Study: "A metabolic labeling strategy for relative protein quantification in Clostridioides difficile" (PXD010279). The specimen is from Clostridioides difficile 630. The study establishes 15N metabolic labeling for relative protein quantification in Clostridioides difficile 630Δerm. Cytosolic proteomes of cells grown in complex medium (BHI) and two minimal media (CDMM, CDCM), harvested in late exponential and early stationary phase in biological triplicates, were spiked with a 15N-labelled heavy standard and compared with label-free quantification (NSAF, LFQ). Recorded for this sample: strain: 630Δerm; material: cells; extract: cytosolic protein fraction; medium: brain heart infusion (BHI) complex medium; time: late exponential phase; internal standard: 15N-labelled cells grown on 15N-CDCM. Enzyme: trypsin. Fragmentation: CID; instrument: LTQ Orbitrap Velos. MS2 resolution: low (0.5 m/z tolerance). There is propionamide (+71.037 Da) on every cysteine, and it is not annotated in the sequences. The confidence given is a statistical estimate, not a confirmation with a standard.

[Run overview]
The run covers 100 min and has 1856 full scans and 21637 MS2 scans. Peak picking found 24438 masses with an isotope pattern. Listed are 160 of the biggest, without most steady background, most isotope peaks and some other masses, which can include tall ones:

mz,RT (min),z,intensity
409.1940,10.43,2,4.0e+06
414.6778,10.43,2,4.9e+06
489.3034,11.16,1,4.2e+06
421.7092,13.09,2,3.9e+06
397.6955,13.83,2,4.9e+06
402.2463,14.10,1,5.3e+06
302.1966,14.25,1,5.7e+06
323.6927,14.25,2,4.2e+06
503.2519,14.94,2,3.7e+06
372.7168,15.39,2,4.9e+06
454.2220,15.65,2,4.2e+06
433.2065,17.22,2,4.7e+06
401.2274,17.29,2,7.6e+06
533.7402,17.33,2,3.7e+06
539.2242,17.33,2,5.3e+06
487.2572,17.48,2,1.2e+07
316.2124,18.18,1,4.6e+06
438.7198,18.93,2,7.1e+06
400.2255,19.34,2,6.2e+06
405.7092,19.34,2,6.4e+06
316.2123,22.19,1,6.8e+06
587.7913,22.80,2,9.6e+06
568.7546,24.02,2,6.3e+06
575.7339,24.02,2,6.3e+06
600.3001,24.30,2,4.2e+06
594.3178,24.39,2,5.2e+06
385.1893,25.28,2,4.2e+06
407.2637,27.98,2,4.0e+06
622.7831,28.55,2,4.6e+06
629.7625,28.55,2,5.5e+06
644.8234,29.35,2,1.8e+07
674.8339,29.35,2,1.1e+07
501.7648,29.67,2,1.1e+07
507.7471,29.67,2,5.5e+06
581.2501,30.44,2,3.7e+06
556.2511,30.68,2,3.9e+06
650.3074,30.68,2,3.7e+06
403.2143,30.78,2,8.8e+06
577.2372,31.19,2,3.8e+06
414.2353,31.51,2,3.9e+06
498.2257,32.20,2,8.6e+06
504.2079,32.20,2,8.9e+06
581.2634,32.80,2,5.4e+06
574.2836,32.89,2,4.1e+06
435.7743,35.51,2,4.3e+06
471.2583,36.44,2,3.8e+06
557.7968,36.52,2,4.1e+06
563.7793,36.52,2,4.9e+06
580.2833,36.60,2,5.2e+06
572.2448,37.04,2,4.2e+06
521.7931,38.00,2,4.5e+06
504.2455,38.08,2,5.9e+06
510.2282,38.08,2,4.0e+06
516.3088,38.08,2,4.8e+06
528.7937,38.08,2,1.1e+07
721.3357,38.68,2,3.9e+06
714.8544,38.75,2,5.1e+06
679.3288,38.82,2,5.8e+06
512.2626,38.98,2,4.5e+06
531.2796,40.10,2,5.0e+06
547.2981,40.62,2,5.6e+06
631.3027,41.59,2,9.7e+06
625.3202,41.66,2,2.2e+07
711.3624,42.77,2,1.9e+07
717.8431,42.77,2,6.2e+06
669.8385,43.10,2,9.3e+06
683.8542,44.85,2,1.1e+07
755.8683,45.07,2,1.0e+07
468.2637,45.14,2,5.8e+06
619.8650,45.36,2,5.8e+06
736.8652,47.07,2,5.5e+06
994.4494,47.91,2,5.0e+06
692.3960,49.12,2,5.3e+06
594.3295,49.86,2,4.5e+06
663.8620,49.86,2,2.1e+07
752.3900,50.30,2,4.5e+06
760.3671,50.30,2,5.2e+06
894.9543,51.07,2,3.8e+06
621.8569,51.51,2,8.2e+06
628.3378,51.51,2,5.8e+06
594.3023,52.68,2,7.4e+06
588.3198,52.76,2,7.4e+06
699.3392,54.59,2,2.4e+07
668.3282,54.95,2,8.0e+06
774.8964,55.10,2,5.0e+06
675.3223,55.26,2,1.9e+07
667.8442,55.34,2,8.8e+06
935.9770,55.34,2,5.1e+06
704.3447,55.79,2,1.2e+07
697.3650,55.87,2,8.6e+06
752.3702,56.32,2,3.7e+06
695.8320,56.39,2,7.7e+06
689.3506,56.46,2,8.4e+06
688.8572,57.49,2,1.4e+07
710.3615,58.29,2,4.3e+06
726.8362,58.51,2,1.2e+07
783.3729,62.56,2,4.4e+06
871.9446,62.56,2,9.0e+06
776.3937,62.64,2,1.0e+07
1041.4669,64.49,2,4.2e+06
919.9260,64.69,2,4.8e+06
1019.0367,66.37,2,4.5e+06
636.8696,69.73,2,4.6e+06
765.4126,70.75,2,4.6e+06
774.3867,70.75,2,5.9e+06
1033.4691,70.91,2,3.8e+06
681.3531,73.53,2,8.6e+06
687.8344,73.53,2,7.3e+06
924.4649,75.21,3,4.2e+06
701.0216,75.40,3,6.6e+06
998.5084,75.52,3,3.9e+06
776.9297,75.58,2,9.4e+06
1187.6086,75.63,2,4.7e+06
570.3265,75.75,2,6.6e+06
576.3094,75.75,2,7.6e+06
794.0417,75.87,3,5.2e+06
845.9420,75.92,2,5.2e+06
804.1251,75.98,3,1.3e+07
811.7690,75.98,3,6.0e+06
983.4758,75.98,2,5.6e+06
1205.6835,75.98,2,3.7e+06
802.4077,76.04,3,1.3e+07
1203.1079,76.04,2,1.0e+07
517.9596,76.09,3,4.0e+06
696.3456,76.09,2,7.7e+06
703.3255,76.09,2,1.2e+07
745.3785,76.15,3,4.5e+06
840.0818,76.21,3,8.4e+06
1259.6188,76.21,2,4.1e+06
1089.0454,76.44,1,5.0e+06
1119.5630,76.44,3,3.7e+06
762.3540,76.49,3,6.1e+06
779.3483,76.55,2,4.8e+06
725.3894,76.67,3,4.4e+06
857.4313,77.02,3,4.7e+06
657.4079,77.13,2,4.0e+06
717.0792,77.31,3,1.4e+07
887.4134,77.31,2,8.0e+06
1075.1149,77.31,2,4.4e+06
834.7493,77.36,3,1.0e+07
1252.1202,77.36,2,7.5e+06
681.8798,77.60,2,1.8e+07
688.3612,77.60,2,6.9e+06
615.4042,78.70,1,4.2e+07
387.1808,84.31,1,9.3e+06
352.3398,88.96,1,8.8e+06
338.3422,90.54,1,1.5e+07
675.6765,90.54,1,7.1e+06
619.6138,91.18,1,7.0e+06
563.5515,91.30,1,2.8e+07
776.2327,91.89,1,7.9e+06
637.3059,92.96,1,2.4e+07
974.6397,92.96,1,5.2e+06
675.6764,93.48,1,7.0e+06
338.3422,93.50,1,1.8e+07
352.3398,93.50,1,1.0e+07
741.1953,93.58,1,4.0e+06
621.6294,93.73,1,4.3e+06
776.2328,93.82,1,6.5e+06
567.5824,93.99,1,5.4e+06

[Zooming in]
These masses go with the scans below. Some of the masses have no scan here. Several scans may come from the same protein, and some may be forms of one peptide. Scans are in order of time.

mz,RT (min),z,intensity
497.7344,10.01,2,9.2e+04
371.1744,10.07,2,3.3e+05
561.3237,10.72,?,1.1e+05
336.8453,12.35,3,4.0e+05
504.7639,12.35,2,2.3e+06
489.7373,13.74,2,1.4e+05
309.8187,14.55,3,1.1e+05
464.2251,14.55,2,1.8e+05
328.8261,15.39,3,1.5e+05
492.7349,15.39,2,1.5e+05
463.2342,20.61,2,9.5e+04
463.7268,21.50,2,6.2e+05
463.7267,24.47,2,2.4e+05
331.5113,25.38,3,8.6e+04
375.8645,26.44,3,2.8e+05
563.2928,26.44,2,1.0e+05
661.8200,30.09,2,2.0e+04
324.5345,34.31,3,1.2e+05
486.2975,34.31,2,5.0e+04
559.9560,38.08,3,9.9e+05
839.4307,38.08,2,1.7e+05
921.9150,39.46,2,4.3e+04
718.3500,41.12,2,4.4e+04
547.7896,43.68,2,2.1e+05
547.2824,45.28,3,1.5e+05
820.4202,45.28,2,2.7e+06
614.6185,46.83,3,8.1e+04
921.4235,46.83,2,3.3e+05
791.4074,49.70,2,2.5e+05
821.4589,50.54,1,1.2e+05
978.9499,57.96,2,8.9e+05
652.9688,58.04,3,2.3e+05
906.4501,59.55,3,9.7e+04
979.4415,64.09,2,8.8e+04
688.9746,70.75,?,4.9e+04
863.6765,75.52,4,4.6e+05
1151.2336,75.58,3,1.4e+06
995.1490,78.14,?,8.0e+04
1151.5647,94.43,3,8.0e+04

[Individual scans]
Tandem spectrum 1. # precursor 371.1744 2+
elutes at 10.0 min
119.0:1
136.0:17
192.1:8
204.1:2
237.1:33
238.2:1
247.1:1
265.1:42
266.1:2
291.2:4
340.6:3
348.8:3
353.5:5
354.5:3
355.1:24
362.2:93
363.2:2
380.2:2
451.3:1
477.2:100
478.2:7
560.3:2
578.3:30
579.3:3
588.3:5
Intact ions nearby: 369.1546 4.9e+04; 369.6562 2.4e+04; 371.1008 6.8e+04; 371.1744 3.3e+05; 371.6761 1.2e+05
Marked peaks: y5 (477.2), b2 (265.1), a2 (237.1), y6 (578.3), y5 isotope (478.2), y3 (291.2), y6 isotope (579.3), y2 (204.1), y6-H2O (560.3), b3 (380.2), b4 (451.3), b2-H2O (247.1)
Top hit: YTDASGK, probability 0.99
From: Cell wall binding protein cwp2 (cwp2, Q183M5)

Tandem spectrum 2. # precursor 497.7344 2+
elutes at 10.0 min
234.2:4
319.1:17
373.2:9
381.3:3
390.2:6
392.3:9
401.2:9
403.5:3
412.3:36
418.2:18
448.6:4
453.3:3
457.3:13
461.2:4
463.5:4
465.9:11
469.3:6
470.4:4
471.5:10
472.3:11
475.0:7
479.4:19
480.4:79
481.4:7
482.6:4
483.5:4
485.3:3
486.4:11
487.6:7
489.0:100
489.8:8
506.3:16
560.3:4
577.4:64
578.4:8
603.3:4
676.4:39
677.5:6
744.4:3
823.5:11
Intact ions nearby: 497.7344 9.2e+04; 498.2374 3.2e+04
Marked peaks: p-H2O 2+ (489.0), y6 (577.4), y7 (676.4), y8 2+ (412.3), b4 (418.2), b3 (319.1), y5 (506.3), b5-NH3 (472.3), y8 (823.5), y4 (392.3), b4-NH3 (401.2), y6 isotope (578.4), y9 2+ (469.3), a4 (390.2), y7 isotope (677.5), a5 (461.2), y6-NH3 (560.3), b6 (603.3), y2 (234.2), b8-NH3 (744.4)
Top hit: GNM(ox)VANGTSK, probability 0.99
From: Cell wall binding protein cwp2 (cwp2, Q183M5)

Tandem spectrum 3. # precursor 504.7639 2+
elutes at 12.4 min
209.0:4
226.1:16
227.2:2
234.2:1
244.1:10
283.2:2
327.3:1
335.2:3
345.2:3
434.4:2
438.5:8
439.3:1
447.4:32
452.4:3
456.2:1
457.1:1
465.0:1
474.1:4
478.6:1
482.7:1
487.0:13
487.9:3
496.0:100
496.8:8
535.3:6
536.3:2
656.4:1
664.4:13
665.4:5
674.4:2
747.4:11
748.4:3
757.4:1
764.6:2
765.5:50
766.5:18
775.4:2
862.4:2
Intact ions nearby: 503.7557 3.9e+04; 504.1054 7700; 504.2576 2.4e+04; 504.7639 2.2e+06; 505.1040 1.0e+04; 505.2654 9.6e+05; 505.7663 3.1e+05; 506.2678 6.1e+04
Marked peaks: p-H2O 2+ (496.0), y7 (765.5), y8 2+ (447.4), y7 isotope (766.5), b2-H2O (226.1), y6 (664.4), y7-H2O or a7 (747.4), b2 (244.1), y8-H2O 2+ (438.5), y5 (535.3), y6 isotope (665.4), b4 (474.1), y3 (335.2), b3 (345.2), b6 (674.4), b8 (862.4), y5 isotope (536.3), b7 (775.4), y2 (234.2)
Top hit: DKTETVTSK, probability 0.99
From: Cell wall binding protein cwp2 (cwp2, Q183M5)

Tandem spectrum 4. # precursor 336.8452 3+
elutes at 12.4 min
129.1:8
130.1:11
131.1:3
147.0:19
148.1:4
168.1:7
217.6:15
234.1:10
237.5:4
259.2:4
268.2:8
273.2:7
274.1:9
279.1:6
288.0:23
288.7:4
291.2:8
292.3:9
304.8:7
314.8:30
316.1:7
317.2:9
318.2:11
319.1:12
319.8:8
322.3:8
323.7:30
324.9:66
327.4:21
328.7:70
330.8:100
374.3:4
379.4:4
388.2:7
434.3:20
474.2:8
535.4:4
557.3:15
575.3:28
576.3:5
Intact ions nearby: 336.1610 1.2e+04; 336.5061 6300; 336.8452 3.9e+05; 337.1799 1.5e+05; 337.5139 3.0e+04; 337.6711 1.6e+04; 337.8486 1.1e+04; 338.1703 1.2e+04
The same neutral mass as scan 3, at another charge and at about the same time. Recurring here: scan 3's b4, y2 and y5.
Marked peaks: p-H2O 3+ (330.8), b6-H2O 2+ (328.7), y6-H2O 2+ (323.7), b5 (575.3), b5 2+ (288.0), y4 (434.3), y1 (147.0), b5-H2O (557.3), y4 2+ (217.6), y1-NH3 (130.1), y3-NH3 (318.2), y2 (234.1), a3 or y3-H2O (317.2), y1-H2O (129.1), b4 (474.2), y5 2+ (268.2), y3 2+ (168.1), b7 2+ (388.2), b5-H2O 2+ (279.1), b5 isotope (576.3), y5 (535.4)
Top hit: DKTETVTSK, probability 0.99
From: Cell wall binding protein cwp2 (cwp2, Q183M5)

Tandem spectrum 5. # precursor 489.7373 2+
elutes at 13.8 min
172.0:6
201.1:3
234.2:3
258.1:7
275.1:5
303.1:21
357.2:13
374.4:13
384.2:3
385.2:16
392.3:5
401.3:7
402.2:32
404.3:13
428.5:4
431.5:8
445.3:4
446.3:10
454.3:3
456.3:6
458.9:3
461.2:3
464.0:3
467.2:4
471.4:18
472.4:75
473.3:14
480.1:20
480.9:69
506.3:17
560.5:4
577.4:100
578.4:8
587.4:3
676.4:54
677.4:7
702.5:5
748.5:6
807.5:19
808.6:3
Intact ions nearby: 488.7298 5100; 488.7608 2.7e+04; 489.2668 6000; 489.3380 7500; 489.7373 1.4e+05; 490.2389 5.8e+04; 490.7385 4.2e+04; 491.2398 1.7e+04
Relative to scan 2, this peptide measures about 15.99 Da lighter. Recurring here: that scan's y2, y4, y5, y6 and y7. Shifted by that mass, divided by the ion's charge: scan 2's b3 to 303.1, b4 to 402.2, b6 to 587.4, y8 to 807.5, y8 2+ to 404.3.
Marked peaks: y6 (577.4), p-H2O 2+ (480.9), y7 (676.4), b4 (402.2), b3 (303.1), y8 (807.5), y5 (506.3), b4-NH3 (385.2), b5 (473.3), y8 2+ (404.3), y6 isotope (578.4), y7 isotope (677.4), b2 (172.0), b5-NH3 (456.3), y4 (392.3), a3 (275.1), a5 (445.3), y8 isotope (808.6), b4-H2O (384.2), b6 (587.4), y2 (234.2)
Top hit: GNMVANGTSK, probability 0.99
From: Cell wall binding protein cwp2 (cwp2, Q183M5)

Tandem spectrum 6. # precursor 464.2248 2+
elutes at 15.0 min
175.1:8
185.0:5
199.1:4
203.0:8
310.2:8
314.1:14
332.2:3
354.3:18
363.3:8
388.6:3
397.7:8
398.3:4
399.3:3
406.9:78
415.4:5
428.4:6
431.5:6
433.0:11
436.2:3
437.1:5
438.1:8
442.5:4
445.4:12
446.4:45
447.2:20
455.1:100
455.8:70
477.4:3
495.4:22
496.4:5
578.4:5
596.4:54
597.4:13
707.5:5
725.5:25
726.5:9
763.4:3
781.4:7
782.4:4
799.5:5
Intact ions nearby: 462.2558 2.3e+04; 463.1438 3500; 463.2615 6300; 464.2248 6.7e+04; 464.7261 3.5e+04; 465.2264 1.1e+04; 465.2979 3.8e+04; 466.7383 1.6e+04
Marked peaks: p-H2O 2+ (455.1), y7 2+ (406.9), y5 (596.4), y6 (725.5), y4 (495.4), y6-H2O 2+ (354.3), b3-H2O (314.1), y5 isotope (597.4), y6 isotope (726.5), b2 (203.0), a2 (175.1), y2 (310.2), y6 2+ (363.3), b7 (781.4), b2-H2O (185.0), y6-H2O (707.5), y4 isotope (496.4), y5-H2O (578.4), b7 isotope (782.4), b3 (332.2), y4-H2O (477.4), b7-H2O (763.4)
Top hit: DSETGKYK, probability 0.99
From: Cell wall binding protein cwp2 (cwp2, Q183M5)

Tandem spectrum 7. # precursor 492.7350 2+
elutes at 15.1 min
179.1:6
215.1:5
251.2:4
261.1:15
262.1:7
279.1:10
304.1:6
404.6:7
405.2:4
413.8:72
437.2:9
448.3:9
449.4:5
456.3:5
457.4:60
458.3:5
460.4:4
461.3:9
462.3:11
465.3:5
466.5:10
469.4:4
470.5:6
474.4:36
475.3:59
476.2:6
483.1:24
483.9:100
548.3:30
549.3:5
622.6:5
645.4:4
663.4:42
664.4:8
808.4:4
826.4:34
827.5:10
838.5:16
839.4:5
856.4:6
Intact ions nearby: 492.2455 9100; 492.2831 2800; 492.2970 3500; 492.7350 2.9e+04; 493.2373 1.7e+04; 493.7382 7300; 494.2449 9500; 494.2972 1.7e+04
Marked peaks: p-H2O 2+ (483.9), y7 2+ (413.8), y8 2+ (457.4), y6 (663.4), y7 (826.4), y5 (548.3), b8 (838.5), y7 isotope (827.5), y4 (461.3), b4 (437.2), y8-H2O 2+ (448.3), y6 isotope (664.4), b3-H2O (304.1), y5 isotope (549.3), b8 isotope (839.4), y6-H2O (645.4), y7-H2O (808.4)
Top hit: ASYDSAKDK, probability 0.99
From: Cell wall binding protein cwp2 (cwp2, Q183M5)

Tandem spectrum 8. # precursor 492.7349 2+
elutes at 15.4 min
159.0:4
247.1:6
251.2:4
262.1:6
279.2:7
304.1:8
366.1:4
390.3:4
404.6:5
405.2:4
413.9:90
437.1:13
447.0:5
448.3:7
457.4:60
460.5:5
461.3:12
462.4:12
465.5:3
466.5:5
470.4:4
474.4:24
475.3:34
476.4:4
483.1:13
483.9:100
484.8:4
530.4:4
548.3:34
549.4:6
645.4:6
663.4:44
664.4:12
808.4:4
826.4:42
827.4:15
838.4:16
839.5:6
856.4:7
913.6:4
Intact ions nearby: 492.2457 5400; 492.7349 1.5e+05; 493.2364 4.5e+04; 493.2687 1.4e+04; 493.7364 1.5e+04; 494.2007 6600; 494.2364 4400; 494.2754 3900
Same precursor as scan 7 and at about the same time. Shared peaks include that scan's b4, b8, y4, y5, y6, y7, y7 2+ and y8 2+.
Marked peaks: p-H2O 2+ (483.9), y7 2+ (413.9), y8 2+ (457.4), y6 (663.4), y7 (826.4), y5 (548.3), b8 (838.4), y7 isotope (827.4), b4 (437.1), y4 (461.3), y6 isotope (664.4), b3-H2O (304.1), y5 isotope (549.4), y2 (262.1), b8 isotope (839.5), y6-H2O (645.4), y8 (913.6), b2 (159.0), y7-H2O (808.4), y3 (390.3), y5-H2O (530.4)
Top hit: ASYDSAKDK, probability 0.99
From: Cell wall binding protein cwp2 (cwp2, Q183M5)

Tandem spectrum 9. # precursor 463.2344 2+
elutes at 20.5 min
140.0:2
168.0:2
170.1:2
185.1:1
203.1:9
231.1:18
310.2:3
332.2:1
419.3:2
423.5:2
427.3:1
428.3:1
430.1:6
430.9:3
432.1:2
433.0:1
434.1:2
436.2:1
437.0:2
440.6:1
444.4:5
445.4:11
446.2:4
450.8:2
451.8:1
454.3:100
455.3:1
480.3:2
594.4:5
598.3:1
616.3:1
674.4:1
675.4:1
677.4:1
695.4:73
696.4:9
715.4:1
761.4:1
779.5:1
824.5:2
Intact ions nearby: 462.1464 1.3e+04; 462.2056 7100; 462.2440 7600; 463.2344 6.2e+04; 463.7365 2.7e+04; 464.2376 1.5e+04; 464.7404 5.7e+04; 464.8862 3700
Marked peaks: p-H2O 2+ (454.3), y6 (695.4), b2 (231.1), y6 isotope (696.4), a2 (203.1), y5 (594.4), b4 (446.2), y2 (310.2)
Top hit: TETNGIYK, probability 0.99
From: Cell wall binding protein cwp2 (cwp2, Q183M5)

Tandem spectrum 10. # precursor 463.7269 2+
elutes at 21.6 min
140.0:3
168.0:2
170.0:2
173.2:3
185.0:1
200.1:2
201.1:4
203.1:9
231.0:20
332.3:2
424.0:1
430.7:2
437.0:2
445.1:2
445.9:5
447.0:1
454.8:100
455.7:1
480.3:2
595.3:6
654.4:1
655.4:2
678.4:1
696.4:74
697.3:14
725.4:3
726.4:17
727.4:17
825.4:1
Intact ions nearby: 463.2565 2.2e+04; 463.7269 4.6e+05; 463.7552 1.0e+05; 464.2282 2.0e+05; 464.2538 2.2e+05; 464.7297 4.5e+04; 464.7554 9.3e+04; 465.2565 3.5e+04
Marked peaks: p-H2O 2+ (454.8), y6 (696.4), b2 (231.0), y6 isotope (697.3), a2 (203.1), y5 (595.3)
Top hit: TETN(deam)GIYK, probability 0.98
From: Cell wall binding protein cwp2 (cwp2, Q183M5)

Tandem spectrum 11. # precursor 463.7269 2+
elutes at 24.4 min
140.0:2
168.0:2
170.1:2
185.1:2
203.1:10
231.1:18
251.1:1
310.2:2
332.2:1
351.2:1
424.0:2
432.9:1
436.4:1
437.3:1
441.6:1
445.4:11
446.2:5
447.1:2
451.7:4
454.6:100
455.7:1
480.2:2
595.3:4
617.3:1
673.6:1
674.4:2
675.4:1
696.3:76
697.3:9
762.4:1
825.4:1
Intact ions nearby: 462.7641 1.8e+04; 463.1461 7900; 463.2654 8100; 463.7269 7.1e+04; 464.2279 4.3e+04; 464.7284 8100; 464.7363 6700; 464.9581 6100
Same precursor as scan 10, but 3 min later. Recurring here: that scan's b2, y5 and y6.
Marked peaks: p-H2O 2+ (454.6), y6 (696.3), b2 (231.1), a2 (203.1), y6 isotope (697.3), y5 (595.3), y2 (310.2)
Top hit: TETN(deam)GIYK, probability 0.98
From: Cell wall binding protein cwp2 (cwp2, Q183M5)

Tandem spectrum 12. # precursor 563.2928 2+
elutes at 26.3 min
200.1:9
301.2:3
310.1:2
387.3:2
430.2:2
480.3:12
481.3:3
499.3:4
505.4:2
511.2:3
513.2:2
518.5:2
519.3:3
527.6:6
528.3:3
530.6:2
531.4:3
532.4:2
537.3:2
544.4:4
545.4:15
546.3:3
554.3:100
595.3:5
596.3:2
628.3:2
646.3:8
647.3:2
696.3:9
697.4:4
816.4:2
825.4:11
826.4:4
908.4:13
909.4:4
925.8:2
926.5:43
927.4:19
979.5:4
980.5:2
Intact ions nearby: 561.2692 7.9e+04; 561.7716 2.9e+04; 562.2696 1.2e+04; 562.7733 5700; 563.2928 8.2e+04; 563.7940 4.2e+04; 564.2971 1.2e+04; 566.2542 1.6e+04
Against scan 10, this peptide measures about 199.13 Da heavier. The peaks in common include scan 10's y5 and y6. Shifted by that mass: that scan's b2 to 430.2 (b4 here).
Marked peaks: p-H2O 2+ (554.3), y8 (926.5), y8 isotope (927.4), y8-H2O (908.4), y4 (480.3), y7 (825.4), b2 (200.1), y6 (696.3), b6 (646.3), y5 (595.3), b9 (979.5), y7 isotope (826.4), y6 isotope (697.4), b3 (301.2), y4 isotope (481.3), b8 (816.4), b4 (430.2), b6 isotope (647.3), b6-H2O (628.3), b9 isotope (980.5), y2 (310.1), y5 isotope (596.3)
Top hit: AKTETN(deam)GIYK, probability 0.99
From: Cell wall binding protein cwp2 (cwp2, Q183M5)

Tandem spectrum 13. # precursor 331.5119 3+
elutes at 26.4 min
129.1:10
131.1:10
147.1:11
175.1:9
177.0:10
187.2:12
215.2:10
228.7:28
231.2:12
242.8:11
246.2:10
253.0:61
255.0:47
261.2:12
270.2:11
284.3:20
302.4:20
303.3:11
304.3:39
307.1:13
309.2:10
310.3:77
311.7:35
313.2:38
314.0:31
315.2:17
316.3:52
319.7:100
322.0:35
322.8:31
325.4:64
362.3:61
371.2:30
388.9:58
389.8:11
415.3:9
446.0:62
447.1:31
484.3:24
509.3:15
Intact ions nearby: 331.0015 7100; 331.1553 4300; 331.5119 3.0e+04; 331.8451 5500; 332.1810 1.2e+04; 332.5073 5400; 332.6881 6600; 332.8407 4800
Marked peaks: y3 (362.3), b5 2+ (316.3), y4 2+ (255.0), y5 2+ (311.7), b3 (371.2), b4 (484.3), y4 (509.3), y1 (147.1), b4 2+ (242.8)
Top hit: VRDLM(ox)SQK, probability 0.98
From: Cell wall binding protein cwp2 (cwp2, Q183M5)

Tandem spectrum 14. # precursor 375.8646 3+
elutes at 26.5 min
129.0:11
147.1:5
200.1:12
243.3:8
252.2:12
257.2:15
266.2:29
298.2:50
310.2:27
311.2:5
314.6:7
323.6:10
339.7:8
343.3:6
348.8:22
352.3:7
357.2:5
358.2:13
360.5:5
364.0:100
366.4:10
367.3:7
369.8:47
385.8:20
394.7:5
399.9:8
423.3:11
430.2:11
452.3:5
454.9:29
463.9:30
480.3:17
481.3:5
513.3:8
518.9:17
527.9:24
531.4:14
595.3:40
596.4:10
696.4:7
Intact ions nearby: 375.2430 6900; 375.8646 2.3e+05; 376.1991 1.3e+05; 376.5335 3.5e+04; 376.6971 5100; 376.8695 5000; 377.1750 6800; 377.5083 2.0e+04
The same neutral mass as scan 12, at another charge and at about the same time. The peaks in common include that scan's b2, b4, y2, y4, y5 and y6.
Marked peaks: y5 2+ (298.2), p-H2O 3+ (369.8), y5 (595.3), y8 2+ (463.9), y8-H2O 2+ (454.9), b5 2+ (266.2), y2 (310.2), y9 2+ (527.9), y6 2+ (348.8), y4 (480.3), y9-H2O 2+ (518.9), b5-H2O 2+ (257.2), b5 (531.4), b2 (200.1), b4 (430.2), y1-H2O (129.0), y3 (423.3), b6 2+ (323.6), y5 isotope (596.4), b5-H2O (513.3), y6-H2O 2+ (339.7), b8-H2O 2+ (399.9), b6-H2O 2+ (314.6), y6 (696.4), b7-H2O 2+ (343.3), y1 (147.1)
Top hit: AKTETN(deam)GIYK, probability 0.98
From: Cell wall binding protein cwp2 (cwp2, Q183M5)

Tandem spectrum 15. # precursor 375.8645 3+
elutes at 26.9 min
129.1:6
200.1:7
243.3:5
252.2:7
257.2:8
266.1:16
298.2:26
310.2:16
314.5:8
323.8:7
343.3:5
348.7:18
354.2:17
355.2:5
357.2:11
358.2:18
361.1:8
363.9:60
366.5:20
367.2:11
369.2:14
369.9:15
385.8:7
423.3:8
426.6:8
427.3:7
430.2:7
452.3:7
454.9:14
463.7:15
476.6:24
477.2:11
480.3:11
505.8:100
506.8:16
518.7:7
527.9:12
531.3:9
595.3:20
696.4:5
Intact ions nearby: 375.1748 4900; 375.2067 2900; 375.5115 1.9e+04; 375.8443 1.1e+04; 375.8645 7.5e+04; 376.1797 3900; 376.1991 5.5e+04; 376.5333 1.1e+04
The same precursor as scan 14 and at about the same time. Shared peaks include scan 14's y3, y4, y5, y5 2+, y6, y6 2+, y8 2+ and y9 2+.
Marked peaks: y5 2+ (298.2), y5 (595.3), y6 2+ (348.7), b5 2+ (266.1), y2 (310.2), y8 2+ (463.7), p-H2O 3+ (369.9), y8-H2O 2+ (454.9), y9 2+ (527.9), y4 (480.3), b5 (531.3), y3 (423.3), b5-H2O 2+ (257.2), b4 (430.2), b6 2+ (323.8), b2 (200.1), y1-H2O (129.1), b7-H2O 2+ (343.3), y6 (696.4)
Top hit: AKTETN(deam)GIYK, probability 0.99
From: Cell wall binding protein cwp2 (cwp2, Q183M5)

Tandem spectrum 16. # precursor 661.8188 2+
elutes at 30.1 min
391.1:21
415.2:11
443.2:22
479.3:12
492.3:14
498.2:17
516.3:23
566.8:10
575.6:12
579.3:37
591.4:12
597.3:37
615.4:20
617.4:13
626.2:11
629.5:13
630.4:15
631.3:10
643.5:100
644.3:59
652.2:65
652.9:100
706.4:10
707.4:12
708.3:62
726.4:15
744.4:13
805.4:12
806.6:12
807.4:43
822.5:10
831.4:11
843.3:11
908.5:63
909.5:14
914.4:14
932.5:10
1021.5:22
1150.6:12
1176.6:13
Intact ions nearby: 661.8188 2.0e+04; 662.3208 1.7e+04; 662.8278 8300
Marked peaks: p-H2O 2+ (652.9), y8 (908.5), y6 (708.3), y7 (807.4), y5 (579.3), b6-H2O (597.3), b5 (516.3), y9 (1021.5), y3 (391.1), b6 (615.4), b5-H2O (498.2), b7-H2O (726.4), y8 isotope (909.5), b9-H2O (914.4), y4 (492.3), b7 (744.4), b11 (1176.6), y10 (1150.6), b4 (415.2), b8 (831.4), b9 (932.5)
Top hit: ATELTVESTN(deam)EK, probability 0.95
From: Cell wall binding protein cwp2 (cwp2, Q183M5)

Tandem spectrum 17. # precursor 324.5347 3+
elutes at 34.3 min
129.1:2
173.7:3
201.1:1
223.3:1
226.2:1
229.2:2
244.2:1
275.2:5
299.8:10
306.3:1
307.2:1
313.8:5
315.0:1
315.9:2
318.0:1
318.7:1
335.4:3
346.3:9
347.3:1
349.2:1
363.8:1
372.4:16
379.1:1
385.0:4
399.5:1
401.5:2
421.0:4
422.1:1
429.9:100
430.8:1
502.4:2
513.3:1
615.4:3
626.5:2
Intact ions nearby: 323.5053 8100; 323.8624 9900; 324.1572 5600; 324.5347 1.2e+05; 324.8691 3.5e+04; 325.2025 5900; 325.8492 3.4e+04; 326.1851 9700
Marked peaks: y9 2+ (429.9), y8 2+ (372.4), y7-NH3 2+ (299.8), y4 (346.3), y3 (275.2), b6 2+ (313.8), y9-H2O 2+ (421.0), y4 2+ (173.7), y7 (615.4), b2 (229.2)
Top hit: IDKLGVAGAK, probability 0.99
From: Cell wall binding protein cwp2 (cwp2, Q183M5)

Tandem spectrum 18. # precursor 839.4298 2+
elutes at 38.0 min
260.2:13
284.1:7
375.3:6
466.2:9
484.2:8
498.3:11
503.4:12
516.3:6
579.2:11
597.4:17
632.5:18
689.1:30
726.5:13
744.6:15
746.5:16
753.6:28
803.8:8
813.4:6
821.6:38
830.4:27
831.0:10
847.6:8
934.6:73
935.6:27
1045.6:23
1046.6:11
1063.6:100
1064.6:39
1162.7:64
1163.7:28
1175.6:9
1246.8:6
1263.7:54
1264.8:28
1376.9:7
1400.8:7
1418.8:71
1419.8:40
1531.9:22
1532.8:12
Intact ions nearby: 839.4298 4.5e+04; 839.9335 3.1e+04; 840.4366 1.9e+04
Relative to scan 16, the neutral mass is about 355.22 Da heavier. Recurring here: scan 16's b5. Moved by the same mass: that scan's b11 to 1531.9 (b14 here), y3 to 746.5 (y6 here), y4 to 847.6 (y7 here), y5 to 934.6 (y8 here), y6 to 1063.6 (y9 here).
Marked peaks: y9 (1063.6), y8 (934.6), b13 (1418.8), y10 (1162.7), y11 (1263.7), b13 isotope (1419.8), y9 isotope (1064.6), y12 2+ (689.1), y13 2+ (753.6), y10 isotope (1163.7), y11 isotope (1264.8), p-H2O 2+ (830.4), y8 isotope (935.6), y9-H2O (1045.6), b14 (1531.9), y5 (632.5), b6-H2O (597.4), y6 (746.5), y13-H2O 2+ or b7 (744.6), b7-H2O (726.5), y2 (260.2), b14 isotope (1532.8), y4 (503.4), b5-H2O (498.3), b11 (1175.6), y7 (847.6), y14 2+ (803.8), b3-H2O (284.1), y12 (1376.9), b13-H2O (1400.8), y11-NH3 (1246.8), y3 (375.3), b5 (516.3), b8-H2O (813.4)
Top hit: ATELTVESTNEKDLK, probability 0.99
From: Cell wall binding protein cwp2 (cwp2, Q183M5)

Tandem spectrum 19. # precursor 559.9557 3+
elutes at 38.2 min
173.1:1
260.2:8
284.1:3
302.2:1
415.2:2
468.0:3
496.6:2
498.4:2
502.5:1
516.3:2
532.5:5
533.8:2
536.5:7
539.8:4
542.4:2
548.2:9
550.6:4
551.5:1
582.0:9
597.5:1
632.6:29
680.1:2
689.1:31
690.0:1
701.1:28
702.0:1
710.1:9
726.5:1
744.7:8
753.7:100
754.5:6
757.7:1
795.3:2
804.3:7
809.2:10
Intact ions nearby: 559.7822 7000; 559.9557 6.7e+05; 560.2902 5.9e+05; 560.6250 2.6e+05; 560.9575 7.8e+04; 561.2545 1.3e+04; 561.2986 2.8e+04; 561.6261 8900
Same neutral mass as scan 18, in a different charge state and at about the same time. Recurring here: that scan's y2, y12 2+, y13 2+ and y14 2+.
Marked peaks: y13 2+ (753.7), y12 2+ (689.1), y11 2+ or y5 (632.6), b13-H2O 2+ (701.1), y10 2+ (582.0), b13 2+ (710.1), y2 (260.2), y13-H2O 2+ or b7 (744.7), y14 2+ (804.3), y14 3+ (536.5), y9 2+ (532.5), y8 2+ (468.0), b3-H2O (284.1), b4 (415.2), y12-H2O 2+ (680.1)
Top hit: ATELTVESTNEKDLK, probability 0.99
From: Cell wall binding protein cwp2 (cwp2, Q183M5)

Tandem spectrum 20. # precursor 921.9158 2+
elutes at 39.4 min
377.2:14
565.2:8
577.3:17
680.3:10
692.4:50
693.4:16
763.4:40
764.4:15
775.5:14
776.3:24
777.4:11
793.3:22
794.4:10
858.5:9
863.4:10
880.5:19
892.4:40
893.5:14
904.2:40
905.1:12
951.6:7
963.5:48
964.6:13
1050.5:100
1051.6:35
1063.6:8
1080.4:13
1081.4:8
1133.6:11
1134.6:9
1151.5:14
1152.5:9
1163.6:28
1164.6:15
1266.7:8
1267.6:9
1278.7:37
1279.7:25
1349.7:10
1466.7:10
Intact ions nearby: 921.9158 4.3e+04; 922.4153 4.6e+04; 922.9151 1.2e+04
Marked peaks: y10 (1050.5), y6 (692.4), y9 (963.5), y7 (763.4), y8 (892.4), y12 (1278.7), y10 isotope (1051.6), y11 (1163.6), y12 isotope (1279.7), b7-NH3 (776.3), b7 (793.3), b8 (880.5), y5 (577.3), y6 isotope (693.4), y11 isotope (1164.6), y7 isotope (764.4), b11 (1151.5), y3 (377.2), y8 isotope (893.5), y9 isotope (964.6), b10 (1080.4), b11-H2O (1133.6), b7-NH3 isotope (777.4), y13 (1349.7), b8-NH3 (863.4), b14 (1466.7), b6 (680.3), b7 isotope (794.4), b11 isotope (1152.5), b11-H2O isotope (1134.6), b5 (565.2), b10 isotope (1081.4), b12 (1266.7), b10-NH3 (1063.6), b9 (951.6)
Top hit: YENSADLSAEAN(deam)SITEK, probability 0.99
From: Cell wall binding protein cwp2 (cwp2, Q183M5)

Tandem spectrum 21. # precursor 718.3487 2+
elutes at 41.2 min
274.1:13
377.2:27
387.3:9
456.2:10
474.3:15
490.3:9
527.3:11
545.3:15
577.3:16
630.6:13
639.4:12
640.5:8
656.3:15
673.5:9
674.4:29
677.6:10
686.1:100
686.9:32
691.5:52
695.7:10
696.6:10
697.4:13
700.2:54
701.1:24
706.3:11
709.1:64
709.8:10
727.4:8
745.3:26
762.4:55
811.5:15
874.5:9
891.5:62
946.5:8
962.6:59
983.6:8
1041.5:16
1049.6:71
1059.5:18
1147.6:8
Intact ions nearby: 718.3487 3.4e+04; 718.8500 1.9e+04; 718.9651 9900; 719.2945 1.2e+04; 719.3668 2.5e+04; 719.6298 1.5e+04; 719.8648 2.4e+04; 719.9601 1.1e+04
Against scan 20, the neutral mass is about 407.13 Da lighter. The peaks in common include that scan's y3 and y5. Shifted by that mass: that scan's b14 to 1059.5 (b11 here).
Marked peaks: y10 (1049.6), p-H2O 2+ (709.1), y8 (891.5), y9 (962.6), y7 (762.4), y6 (691.5), b7 (674.4), y3 (377.2), b8 (745.3), b11 (1059.5), y5 (577.3), b11-H2O (1041.5), b7-H2O (656.3), b5 (474.3), b6 (545.3), b3 (274.1), y12 2+ (639.4), b6-H2O (527.3), b5-H2O (456.2), y4 (490.3), b4 (387.3), y8-NH3 (874.5), b10 (946.5), b8-H2O (727.4)
Top hit: SADLSAEANSITEK, probability 0.99
From: Cell wall binding protein cwp2 (cwp2, Q183M5)

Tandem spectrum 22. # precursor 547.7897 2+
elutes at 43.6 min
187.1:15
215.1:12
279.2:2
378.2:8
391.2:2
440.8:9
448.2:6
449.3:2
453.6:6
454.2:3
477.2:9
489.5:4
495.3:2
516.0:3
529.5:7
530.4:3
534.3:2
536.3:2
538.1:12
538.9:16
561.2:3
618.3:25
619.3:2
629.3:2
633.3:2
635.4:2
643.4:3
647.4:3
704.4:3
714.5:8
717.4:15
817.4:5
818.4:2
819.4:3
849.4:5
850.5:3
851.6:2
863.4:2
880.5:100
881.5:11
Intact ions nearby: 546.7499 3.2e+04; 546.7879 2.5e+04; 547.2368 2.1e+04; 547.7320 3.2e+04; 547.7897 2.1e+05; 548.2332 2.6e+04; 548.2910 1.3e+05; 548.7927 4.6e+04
Marked peaks: y8 (880.5), y6 (618.3), p-H2O 2+ (538.9), a2 (187.1), y7 (717.4), b2 (215.1), y8 isotope (881.5), b4 (477.2), y8 2+ (440.8), b3 (378.2), y4 (448.2), b6 (647.4), b8 (819.4), b7 (704.4), y5 (561.2), y3 (391.2), y8-NH3 (863.4), b5 (534.3), b6-H2O (629.3)
Top hit: TIYVGIGDEK, probability 0.99
From: Cell wall binding protein cwp2 (cwp2, Q183M5)

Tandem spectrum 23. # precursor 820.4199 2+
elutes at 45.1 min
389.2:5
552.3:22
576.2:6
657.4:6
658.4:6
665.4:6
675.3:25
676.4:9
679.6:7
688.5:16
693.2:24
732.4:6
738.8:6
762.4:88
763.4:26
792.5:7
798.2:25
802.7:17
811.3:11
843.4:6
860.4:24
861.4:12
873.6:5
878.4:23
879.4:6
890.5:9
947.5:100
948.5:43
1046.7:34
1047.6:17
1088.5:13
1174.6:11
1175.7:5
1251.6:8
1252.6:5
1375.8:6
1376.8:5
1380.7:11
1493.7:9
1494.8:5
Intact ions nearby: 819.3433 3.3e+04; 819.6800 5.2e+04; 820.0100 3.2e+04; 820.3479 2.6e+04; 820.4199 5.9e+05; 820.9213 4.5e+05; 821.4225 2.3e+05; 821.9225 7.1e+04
Marked peaks: y8 (947.5), y6 (762.4), y8 isotope (948.5), y9 (1046.7), y6 isotope (763.4), b7-H2O (675.3), b9-H2O (860.4), b7 (693.2), b9 (878.4), y4 (552.3), y9 isotope (1047.6), y13 2+ (688.5), b11 (1088.5), b9-H2O isotope (861.4), b13 (1380.7), p-H2O 2+ (811.3), y10 (1174.6), b14 (1493.7), y7 (890.5), b7-H2O isotope (676.4), b12 (1251.6), y13 (1375.8), b9 isotope (879.4), y14 2+ (738.8), b8-H2O (732.4), y5 (665.4), b6-H2O (576.2), y13 isotope (1376.8), b14 isotope (1494.8), y3 (389.2), y10 isotope (1175.7), b12 isotope (1252.6), y7-NH3 (873.6)
Top hit: YTGGSQVGQPIYEIK, probability 0.99
From: Cell wall binding protein cwp2 (cwp2, Q183M5)

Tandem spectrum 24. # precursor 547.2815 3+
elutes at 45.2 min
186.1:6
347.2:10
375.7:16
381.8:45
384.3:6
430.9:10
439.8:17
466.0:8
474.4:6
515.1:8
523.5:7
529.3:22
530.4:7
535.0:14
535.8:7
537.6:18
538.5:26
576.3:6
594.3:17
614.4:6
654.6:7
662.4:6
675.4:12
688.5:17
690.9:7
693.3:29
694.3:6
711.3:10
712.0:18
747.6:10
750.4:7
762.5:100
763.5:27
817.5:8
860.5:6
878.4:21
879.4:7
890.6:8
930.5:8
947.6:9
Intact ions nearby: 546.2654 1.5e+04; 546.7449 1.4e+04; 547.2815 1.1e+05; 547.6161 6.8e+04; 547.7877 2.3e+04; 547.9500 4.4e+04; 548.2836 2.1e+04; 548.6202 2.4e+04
The same neutral mass as scan 23, at another charge and at about the same time. Recurring here: that scan's b7, b9, y6, y7, y8 and y13 2+.
Marked peaks: y6 (762.5), y6 2+ (381.8), b7 (693.3), y6 isotope (763.5), b9 (878.4), b9 2+ (439.8), b6 (594.3), y13 2+ (688.5), b8 2+ (375.7), b7-H2O (675.4), b7 2+ (347.2), b9-H2O 2+ (430.9), b14 2+ (747.6), y8 (947.6), y7 (890.6), y8-NH3 (930.5), b13 2+ (690.9), b8 (750.4), b9 isotope (879.4), y8 2+ (474.4), b7 isotope (694.3), b6-H2O (576.3)
Top hit: YTGGSQVGQPIYEIK, probability 0.90
From: Cell wall binding protein cwp2 (cwp2, Q183M5)

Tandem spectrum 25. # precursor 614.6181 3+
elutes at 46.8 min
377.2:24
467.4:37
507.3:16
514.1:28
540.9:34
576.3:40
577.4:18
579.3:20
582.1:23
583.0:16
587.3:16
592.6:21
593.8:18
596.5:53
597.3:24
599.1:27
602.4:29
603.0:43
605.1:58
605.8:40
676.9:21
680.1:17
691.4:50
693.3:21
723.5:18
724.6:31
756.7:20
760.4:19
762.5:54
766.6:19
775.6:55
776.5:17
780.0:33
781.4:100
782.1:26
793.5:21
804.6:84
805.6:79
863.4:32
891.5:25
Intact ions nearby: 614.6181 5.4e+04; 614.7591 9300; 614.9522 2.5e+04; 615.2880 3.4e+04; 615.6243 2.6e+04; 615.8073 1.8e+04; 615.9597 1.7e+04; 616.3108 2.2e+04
Compared with scan 21, the neutral mass is about 406.15 Da heavier. Recurring here: that scan's y3, y6, y7 and y8.
Marked peaks: y15 2+ (775.6), y7 (762.5), y6 (691.4), b11 2+ (576.3), b9-H2O 2+ (467.4), b10 2+ (540.9), b14-H2O 2+ (724.6), y8 (891.5), y3 (377.2), y11 2+ (582.1), b13 2+ (676.9), y15-H2O 2+ (766.6)
Top hit: YENSADLSAEANSITEK, probability 0.99
From: Cell wall binding protein cwp2 (cwp2, Q183M5)

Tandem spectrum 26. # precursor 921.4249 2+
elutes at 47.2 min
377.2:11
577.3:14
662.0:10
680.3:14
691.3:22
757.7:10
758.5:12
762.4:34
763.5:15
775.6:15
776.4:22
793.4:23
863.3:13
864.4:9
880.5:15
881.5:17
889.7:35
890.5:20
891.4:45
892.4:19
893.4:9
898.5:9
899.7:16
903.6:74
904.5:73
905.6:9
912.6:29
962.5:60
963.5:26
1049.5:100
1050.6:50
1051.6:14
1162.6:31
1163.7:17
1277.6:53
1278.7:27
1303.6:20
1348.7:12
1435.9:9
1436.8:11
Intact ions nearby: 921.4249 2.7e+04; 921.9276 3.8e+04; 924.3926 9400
Same neutral mass as scan 25, at another charge and at about the same time. Shared peaks include scan 25's y3, y6, y7, y8 and y15 2+.
Marked peaks: y10 (1049.5), y9 (962.5), y12 (1277.6), y10 isotope (1050.6), y8 (891.4), y7 (762.4), y11 (1162.6), p-H2O 2+ (912.6), y12 isotope (1278.7), y9 isotope (963.5), b7 (793.4), b7-NH3 (776.4), y6 (691.3), y8 isotope (892.4), y11 isotope (1163.7), y15 2+ (775.6), y7 isotope (763.5), y5 (577.3), b6 (680.3), b8-NH3 (863.3), y13 (1348.7), y3 (377.2), b8-NH3 isotope (864.4), y14 (1435.9)
Top hit: YENSADLSAEANSITEK, probability 0.99
From: Cell wall binding protein cwp2 (cwp2, Q183M5)

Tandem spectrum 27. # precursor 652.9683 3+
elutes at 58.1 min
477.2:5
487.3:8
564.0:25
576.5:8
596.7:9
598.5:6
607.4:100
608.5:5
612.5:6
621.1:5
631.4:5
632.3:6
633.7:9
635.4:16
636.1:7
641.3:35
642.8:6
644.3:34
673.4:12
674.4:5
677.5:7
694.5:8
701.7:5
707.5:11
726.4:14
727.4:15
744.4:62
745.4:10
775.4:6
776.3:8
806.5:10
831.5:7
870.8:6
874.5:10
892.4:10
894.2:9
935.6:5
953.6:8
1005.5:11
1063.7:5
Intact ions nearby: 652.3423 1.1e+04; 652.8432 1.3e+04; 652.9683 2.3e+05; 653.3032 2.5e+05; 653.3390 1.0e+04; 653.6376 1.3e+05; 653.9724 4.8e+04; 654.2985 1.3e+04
Marked peaks: y10 2+ (607.4), b7 (744.4), y9 2+ (564.0), b7-NH3 (727.4), b7-H2O (726.4), y5 (673.4), y12 2+ (707.5), b16 2+ (892.4), b7 isotope (745.4), b12-H2O 2+ (633.7), b8 (831.5), b12 2+ (642.8), y5 isotope (674.4)
Top hit: NSDLNTVSPQDLYDGYR, probability 0.90
From: Cell wall binding protein cwp2 (cwp2, Q183M5)

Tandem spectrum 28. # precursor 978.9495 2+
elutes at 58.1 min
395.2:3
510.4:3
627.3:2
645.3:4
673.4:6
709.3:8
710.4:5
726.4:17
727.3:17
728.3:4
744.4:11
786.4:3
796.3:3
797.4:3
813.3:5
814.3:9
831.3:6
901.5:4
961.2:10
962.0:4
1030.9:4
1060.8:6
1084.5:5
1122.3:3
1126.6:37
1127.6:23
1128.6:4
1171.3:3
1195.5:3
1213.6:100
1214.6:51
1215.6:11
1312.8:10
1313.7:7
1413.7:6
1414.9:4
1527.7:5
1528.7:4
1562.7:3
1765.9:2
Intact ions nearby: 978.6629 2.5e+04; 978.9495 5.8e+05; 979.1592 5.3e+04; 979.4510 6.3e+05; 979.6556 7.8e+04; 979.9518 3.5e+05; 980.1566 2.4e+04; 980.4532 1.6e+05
The same neutral mass as scan 27, at another charge and at about the same time. The peaks in common include scan 27's b7, b8 and y5.
Marked peaks: y10 (1213.6), y10 isotope (1214.6), y9 (1126.6), y9 isotope (1127.6), b7-NH3 (727.3), b7-H2O (726.4), b7 (744.4), y11 (1312.8), b8-NH3 (814.3), y11 isotope (1313.7), b8 (831.3), y12 (1413.7), y5 (673.4), b8-H2O (813.3), y13 (1527.7), y13 isotope (1528.7), y12 isotope (1414.9), y7 (901.5), b7-NH3 isotope (728.3), b6 (645.3), y4 (510.4), b14 (1562.7), y3 (395.2), y10-H2O (1195.5), y6 (786.4), b16-NH3 (1765.9), b6-H2O (627.3)
Top hit: NSDLNTVSPQDLYDGYR, probability 0.99
From: Cell wall binding protein cwp2 (cwp2, Q183M5)

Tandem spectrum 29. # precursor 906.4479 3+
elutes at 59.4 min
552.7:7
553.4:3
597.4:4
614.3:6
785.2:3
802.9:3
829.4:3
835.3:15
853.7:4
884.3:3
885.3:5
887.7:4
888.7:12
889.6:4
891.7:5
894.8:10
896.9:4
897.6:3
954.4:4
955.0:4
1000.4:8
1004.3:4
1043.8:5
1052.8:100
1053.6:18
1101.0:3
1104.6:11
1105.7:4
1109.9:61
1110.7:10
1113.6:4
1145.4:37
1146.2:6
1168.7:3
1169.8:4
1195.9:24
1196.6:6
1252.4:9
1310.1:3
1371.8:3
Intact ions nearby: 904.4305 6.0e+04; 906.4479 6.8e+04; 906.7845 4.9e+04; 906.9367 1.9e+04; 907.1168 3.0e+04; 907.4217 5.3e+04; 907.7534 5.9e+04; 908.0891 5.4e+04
Marked peaks: y20 2+ (1052.8), y21 2+ (1109.9), y22 2+ (1145.4), y23 2+ (1195.9), y24 3+ (835.3), y10 (1104.6), y24 2+ (1252.4), b6 (614.3), y18 2+ (954.4), y17 2+ (896.9), b6-NH3 (597.4), y19 2+ (1004.3), b11 (1113.6), y16 2+ (853.7), y10 isotope (1105.7), y15 2+ (802.9)
Top hit: VDLTANPVDSTGTNLDPSAEGFRVNK, probability 0.90
From: Cell wall binding protein cwp2 (cwp2, Q183M5)

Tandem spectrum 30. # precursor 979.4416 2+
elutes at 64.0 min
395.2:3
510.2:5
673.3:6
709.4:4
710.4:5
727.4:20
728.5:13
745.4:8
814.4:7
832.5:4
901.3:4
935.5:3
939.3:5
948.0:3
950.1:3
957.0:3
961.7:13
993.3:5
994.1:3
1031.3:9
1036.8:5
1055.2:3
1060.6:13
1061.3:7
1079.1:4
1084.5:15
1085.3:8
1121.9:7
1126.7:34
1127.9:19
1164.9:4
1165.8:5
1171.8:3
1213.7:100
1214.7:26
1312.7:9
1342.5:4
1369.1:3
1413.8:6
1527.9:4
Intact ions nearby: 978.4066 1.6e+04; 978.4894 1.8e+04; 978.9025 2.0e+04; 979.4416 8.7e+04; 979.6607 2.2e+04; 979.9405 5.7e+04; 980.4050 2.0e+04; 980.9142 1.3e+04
Compared with scan 28, this peptide measures about 0.98 Da heavier. The peaks in common include that scan's y4, y5, y7, y9, y10, y11, y12 and y13.
Marked peaks: y10 (1213.7), y9 (1126.7), y10 isotope (1214.7), b7-H2O (727.4), y9 isotope (1127.9), y11 (1312.7), b7 (745.4), b8-H2O (814.4), y5 (673.3), y12 (1413.8), y4 (510.2), y7 (901.3), y13 (1527.9), b8 (832.5), y3 (395.2)
Top hit: N(deam)SDLNTVSPQDLYDGYR, probability 0.75; NSDLN(deam)TVSPQDLYDGYR, probability 0.20
The site of the modification is ambiguous.
From: Cell wall binding protein cwp2 (cwp2, Q183M5)

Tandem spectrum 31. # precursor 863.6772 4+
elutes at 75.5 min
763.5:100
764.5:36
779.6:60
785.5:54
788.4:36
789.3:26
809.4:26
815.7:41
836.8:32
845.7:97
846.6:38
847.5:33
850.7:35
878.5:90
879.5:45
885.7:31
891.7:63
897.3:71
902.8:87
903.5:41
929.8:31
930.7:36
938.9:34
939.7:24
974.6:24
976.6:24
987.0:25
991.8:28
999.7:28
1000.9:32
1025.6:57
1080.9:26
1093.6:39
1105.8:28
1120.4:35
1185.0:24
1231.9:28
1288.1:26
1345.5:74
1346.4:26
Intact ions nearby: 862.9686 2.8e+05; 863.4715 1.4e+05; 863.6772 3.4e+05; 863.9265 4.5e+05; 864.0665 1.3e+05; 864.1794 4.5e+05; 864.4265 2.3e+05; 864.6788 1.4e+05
Marked peaks: y7 (763.5), b16 2+ (845.7), y8 (878.5), b26 2+ (1345.5), y8 isotope (879.5), b15 2+ (788.4), y7 isotope (764.5), y18 2+ (938.9), b25 2+ (1288.1), y19 2+ (974.6)
Top hit: TIYVGIGDEKVDLTANPVDSTGTNLDPSAEGFR, probability 0.90
From: Cell wall binding protein cwp2 (cwp2, Q183M5)

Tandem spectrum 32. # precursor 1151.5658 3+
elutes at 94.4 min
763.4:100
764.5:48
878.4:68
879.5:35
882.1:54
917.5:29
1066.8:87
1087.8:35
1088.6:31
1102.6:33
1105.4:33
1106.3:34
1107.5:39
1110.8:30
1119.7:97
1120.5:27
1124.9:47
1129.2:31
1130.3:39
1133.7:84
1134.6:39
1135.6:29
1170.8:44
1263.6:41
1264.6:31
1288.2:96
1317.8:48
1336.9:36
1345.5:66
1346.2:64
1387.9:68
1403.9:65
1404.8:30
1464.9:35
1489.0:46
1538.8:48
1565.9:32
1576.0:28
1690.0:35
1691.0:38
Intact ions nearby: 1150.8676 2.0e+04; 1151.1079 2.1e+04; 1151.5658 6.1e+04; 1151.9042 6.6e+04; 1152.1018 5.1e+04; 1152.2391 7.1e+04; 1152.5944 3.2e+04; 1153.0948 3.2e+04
Marked peaks: y7 (763.4), b25 2+ (1288.2), y8 (878.4), y27 2+ or b13 (1403.9), y17 2+ (882.1), y25 2+ (1317.8), y7 isotope (764.5), y29 2+ (1489.0), y12 (1263.6), y8 isotope (879.5), y12 isotope (1264.6), y26 3+ (917.5), b15 (1576.0)
Top hit: TIYVGIGDEKVDLTAN(deam)PVDSTGTNLDPSAEGFR, probability 0.40; TIYVGIGDEKVDLTANPVDSTGTNLDPSAEGFR at M+1, probability 0.20; TIYVGIGDEKVDLTANPVDSTGTN(deam)LDPSAEGFR, probability 0.10
From: Cell wall binding protein cwp2 (cwp2, Q183M5), if the peptide is right

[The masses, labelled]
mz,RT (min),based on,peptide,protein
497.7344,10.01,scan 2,GNM(ox)VANGTSK,cwp2
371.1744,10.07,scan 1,YTDASGK,cwp2
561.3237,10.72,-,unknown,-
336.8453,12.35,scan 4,DKTETVTSK,cwp2
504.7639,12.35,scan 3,DKTETVTSK,cwp2
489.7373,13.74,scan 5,GNMVANGTSK,cwp2
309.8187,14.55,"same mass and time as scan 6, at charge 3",DSETGKYK,cwp2
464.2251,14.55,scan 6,DSETGKYK,cwp2
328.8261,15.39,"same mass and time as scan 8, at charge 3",ASYDSAKDK,cwp2
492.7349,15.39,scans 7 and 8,ASYDSAKDK,cwp2
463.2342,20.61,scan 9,TETNGIYK,cwp2
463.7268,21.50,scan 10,TETN(deam)GIYK,cwp2
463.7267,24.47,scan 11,TETN(deam)GIYK,cwp2
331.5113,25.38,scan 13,VRDLM(ox)SQK,cwp2
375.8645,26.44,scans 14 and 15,AKTETN(deam)GIYK,cwp2
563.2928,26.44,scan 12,AKTETN(deam)GIYK,cwp2
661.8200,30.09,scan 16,ATELTVESTN(deam)EK,cwp2
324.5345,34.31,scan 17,IDKLGVAGAK,cwp2
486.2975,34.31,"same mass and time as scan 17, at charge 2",IDKLGVAGAK,cwp2
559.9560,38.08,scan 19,ATELTVESTNEKDLK,cwp2
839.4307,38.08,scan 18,ATELTVESTNEKDLK,cwp2
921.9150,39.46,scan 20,YENSADLSAEAN(deam)SITEK,cwp2
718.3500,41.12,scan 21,SADLSAEANSITEK,cwp2
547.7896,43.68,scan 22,TIYVGIGDEK,cwp2
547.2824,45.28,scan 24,YTGGSQVGQPIYEIK,cwp2
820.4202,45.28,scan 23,YTGGSQVGQPIYEIK,cwp2
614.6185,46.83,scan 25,YENSADLSAEANSITEK,cwp2
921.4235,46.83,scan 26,YENSADLSAEANSITEK,cwp2
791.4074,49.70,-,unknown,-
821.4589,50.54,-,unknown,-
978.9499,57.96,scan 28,NSDLNTVSPQDLYDGYR,cwp2
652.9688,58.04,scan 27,NSDLNTVSPQDLYDGYR,cwp2
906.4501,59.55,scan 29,VDLTANPVDSTGTNLDPSAEGFRVNK,cwp2
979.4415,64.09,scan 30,N(deam)SDLNTVSPQDLYDGYR (site uncertain),cwp2
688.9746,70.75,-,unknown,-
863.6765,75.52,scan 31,TIYVGIGDEKVDLTANPVDSTGTNLDPSAEGFR,cwp2
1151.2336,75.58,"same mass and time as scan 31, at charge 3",TIYVGIGDEKVDLTANPVDSTGTNLDPSAEGFR,cwp2
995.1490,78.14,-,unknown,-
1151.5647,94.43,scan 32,TIYVGIGDEKVDLTAN(deam)PVDSTGTNLDPSAEGFR (only a guess),"cwp2, if the peptide is right"

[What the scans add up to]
- Scans 1, 2, 3, 4, 5, 6, 7, 8, 9, 10, 11, 12, 13, 14, 15, 16, 17, 18, 19, 20, 21, 22, 23, 24, 25, 26, 27, 28, 29, 30 and 31: 18 peptides of Cell wall binding protein cwp2 (cwp2, Q183M5). These scans cover residues 47-69, 124-150, 156-164, 171-225, 239-255, 260-269, 278-285 and 290-311 of its 623 residues. Scan 32 may belong here too.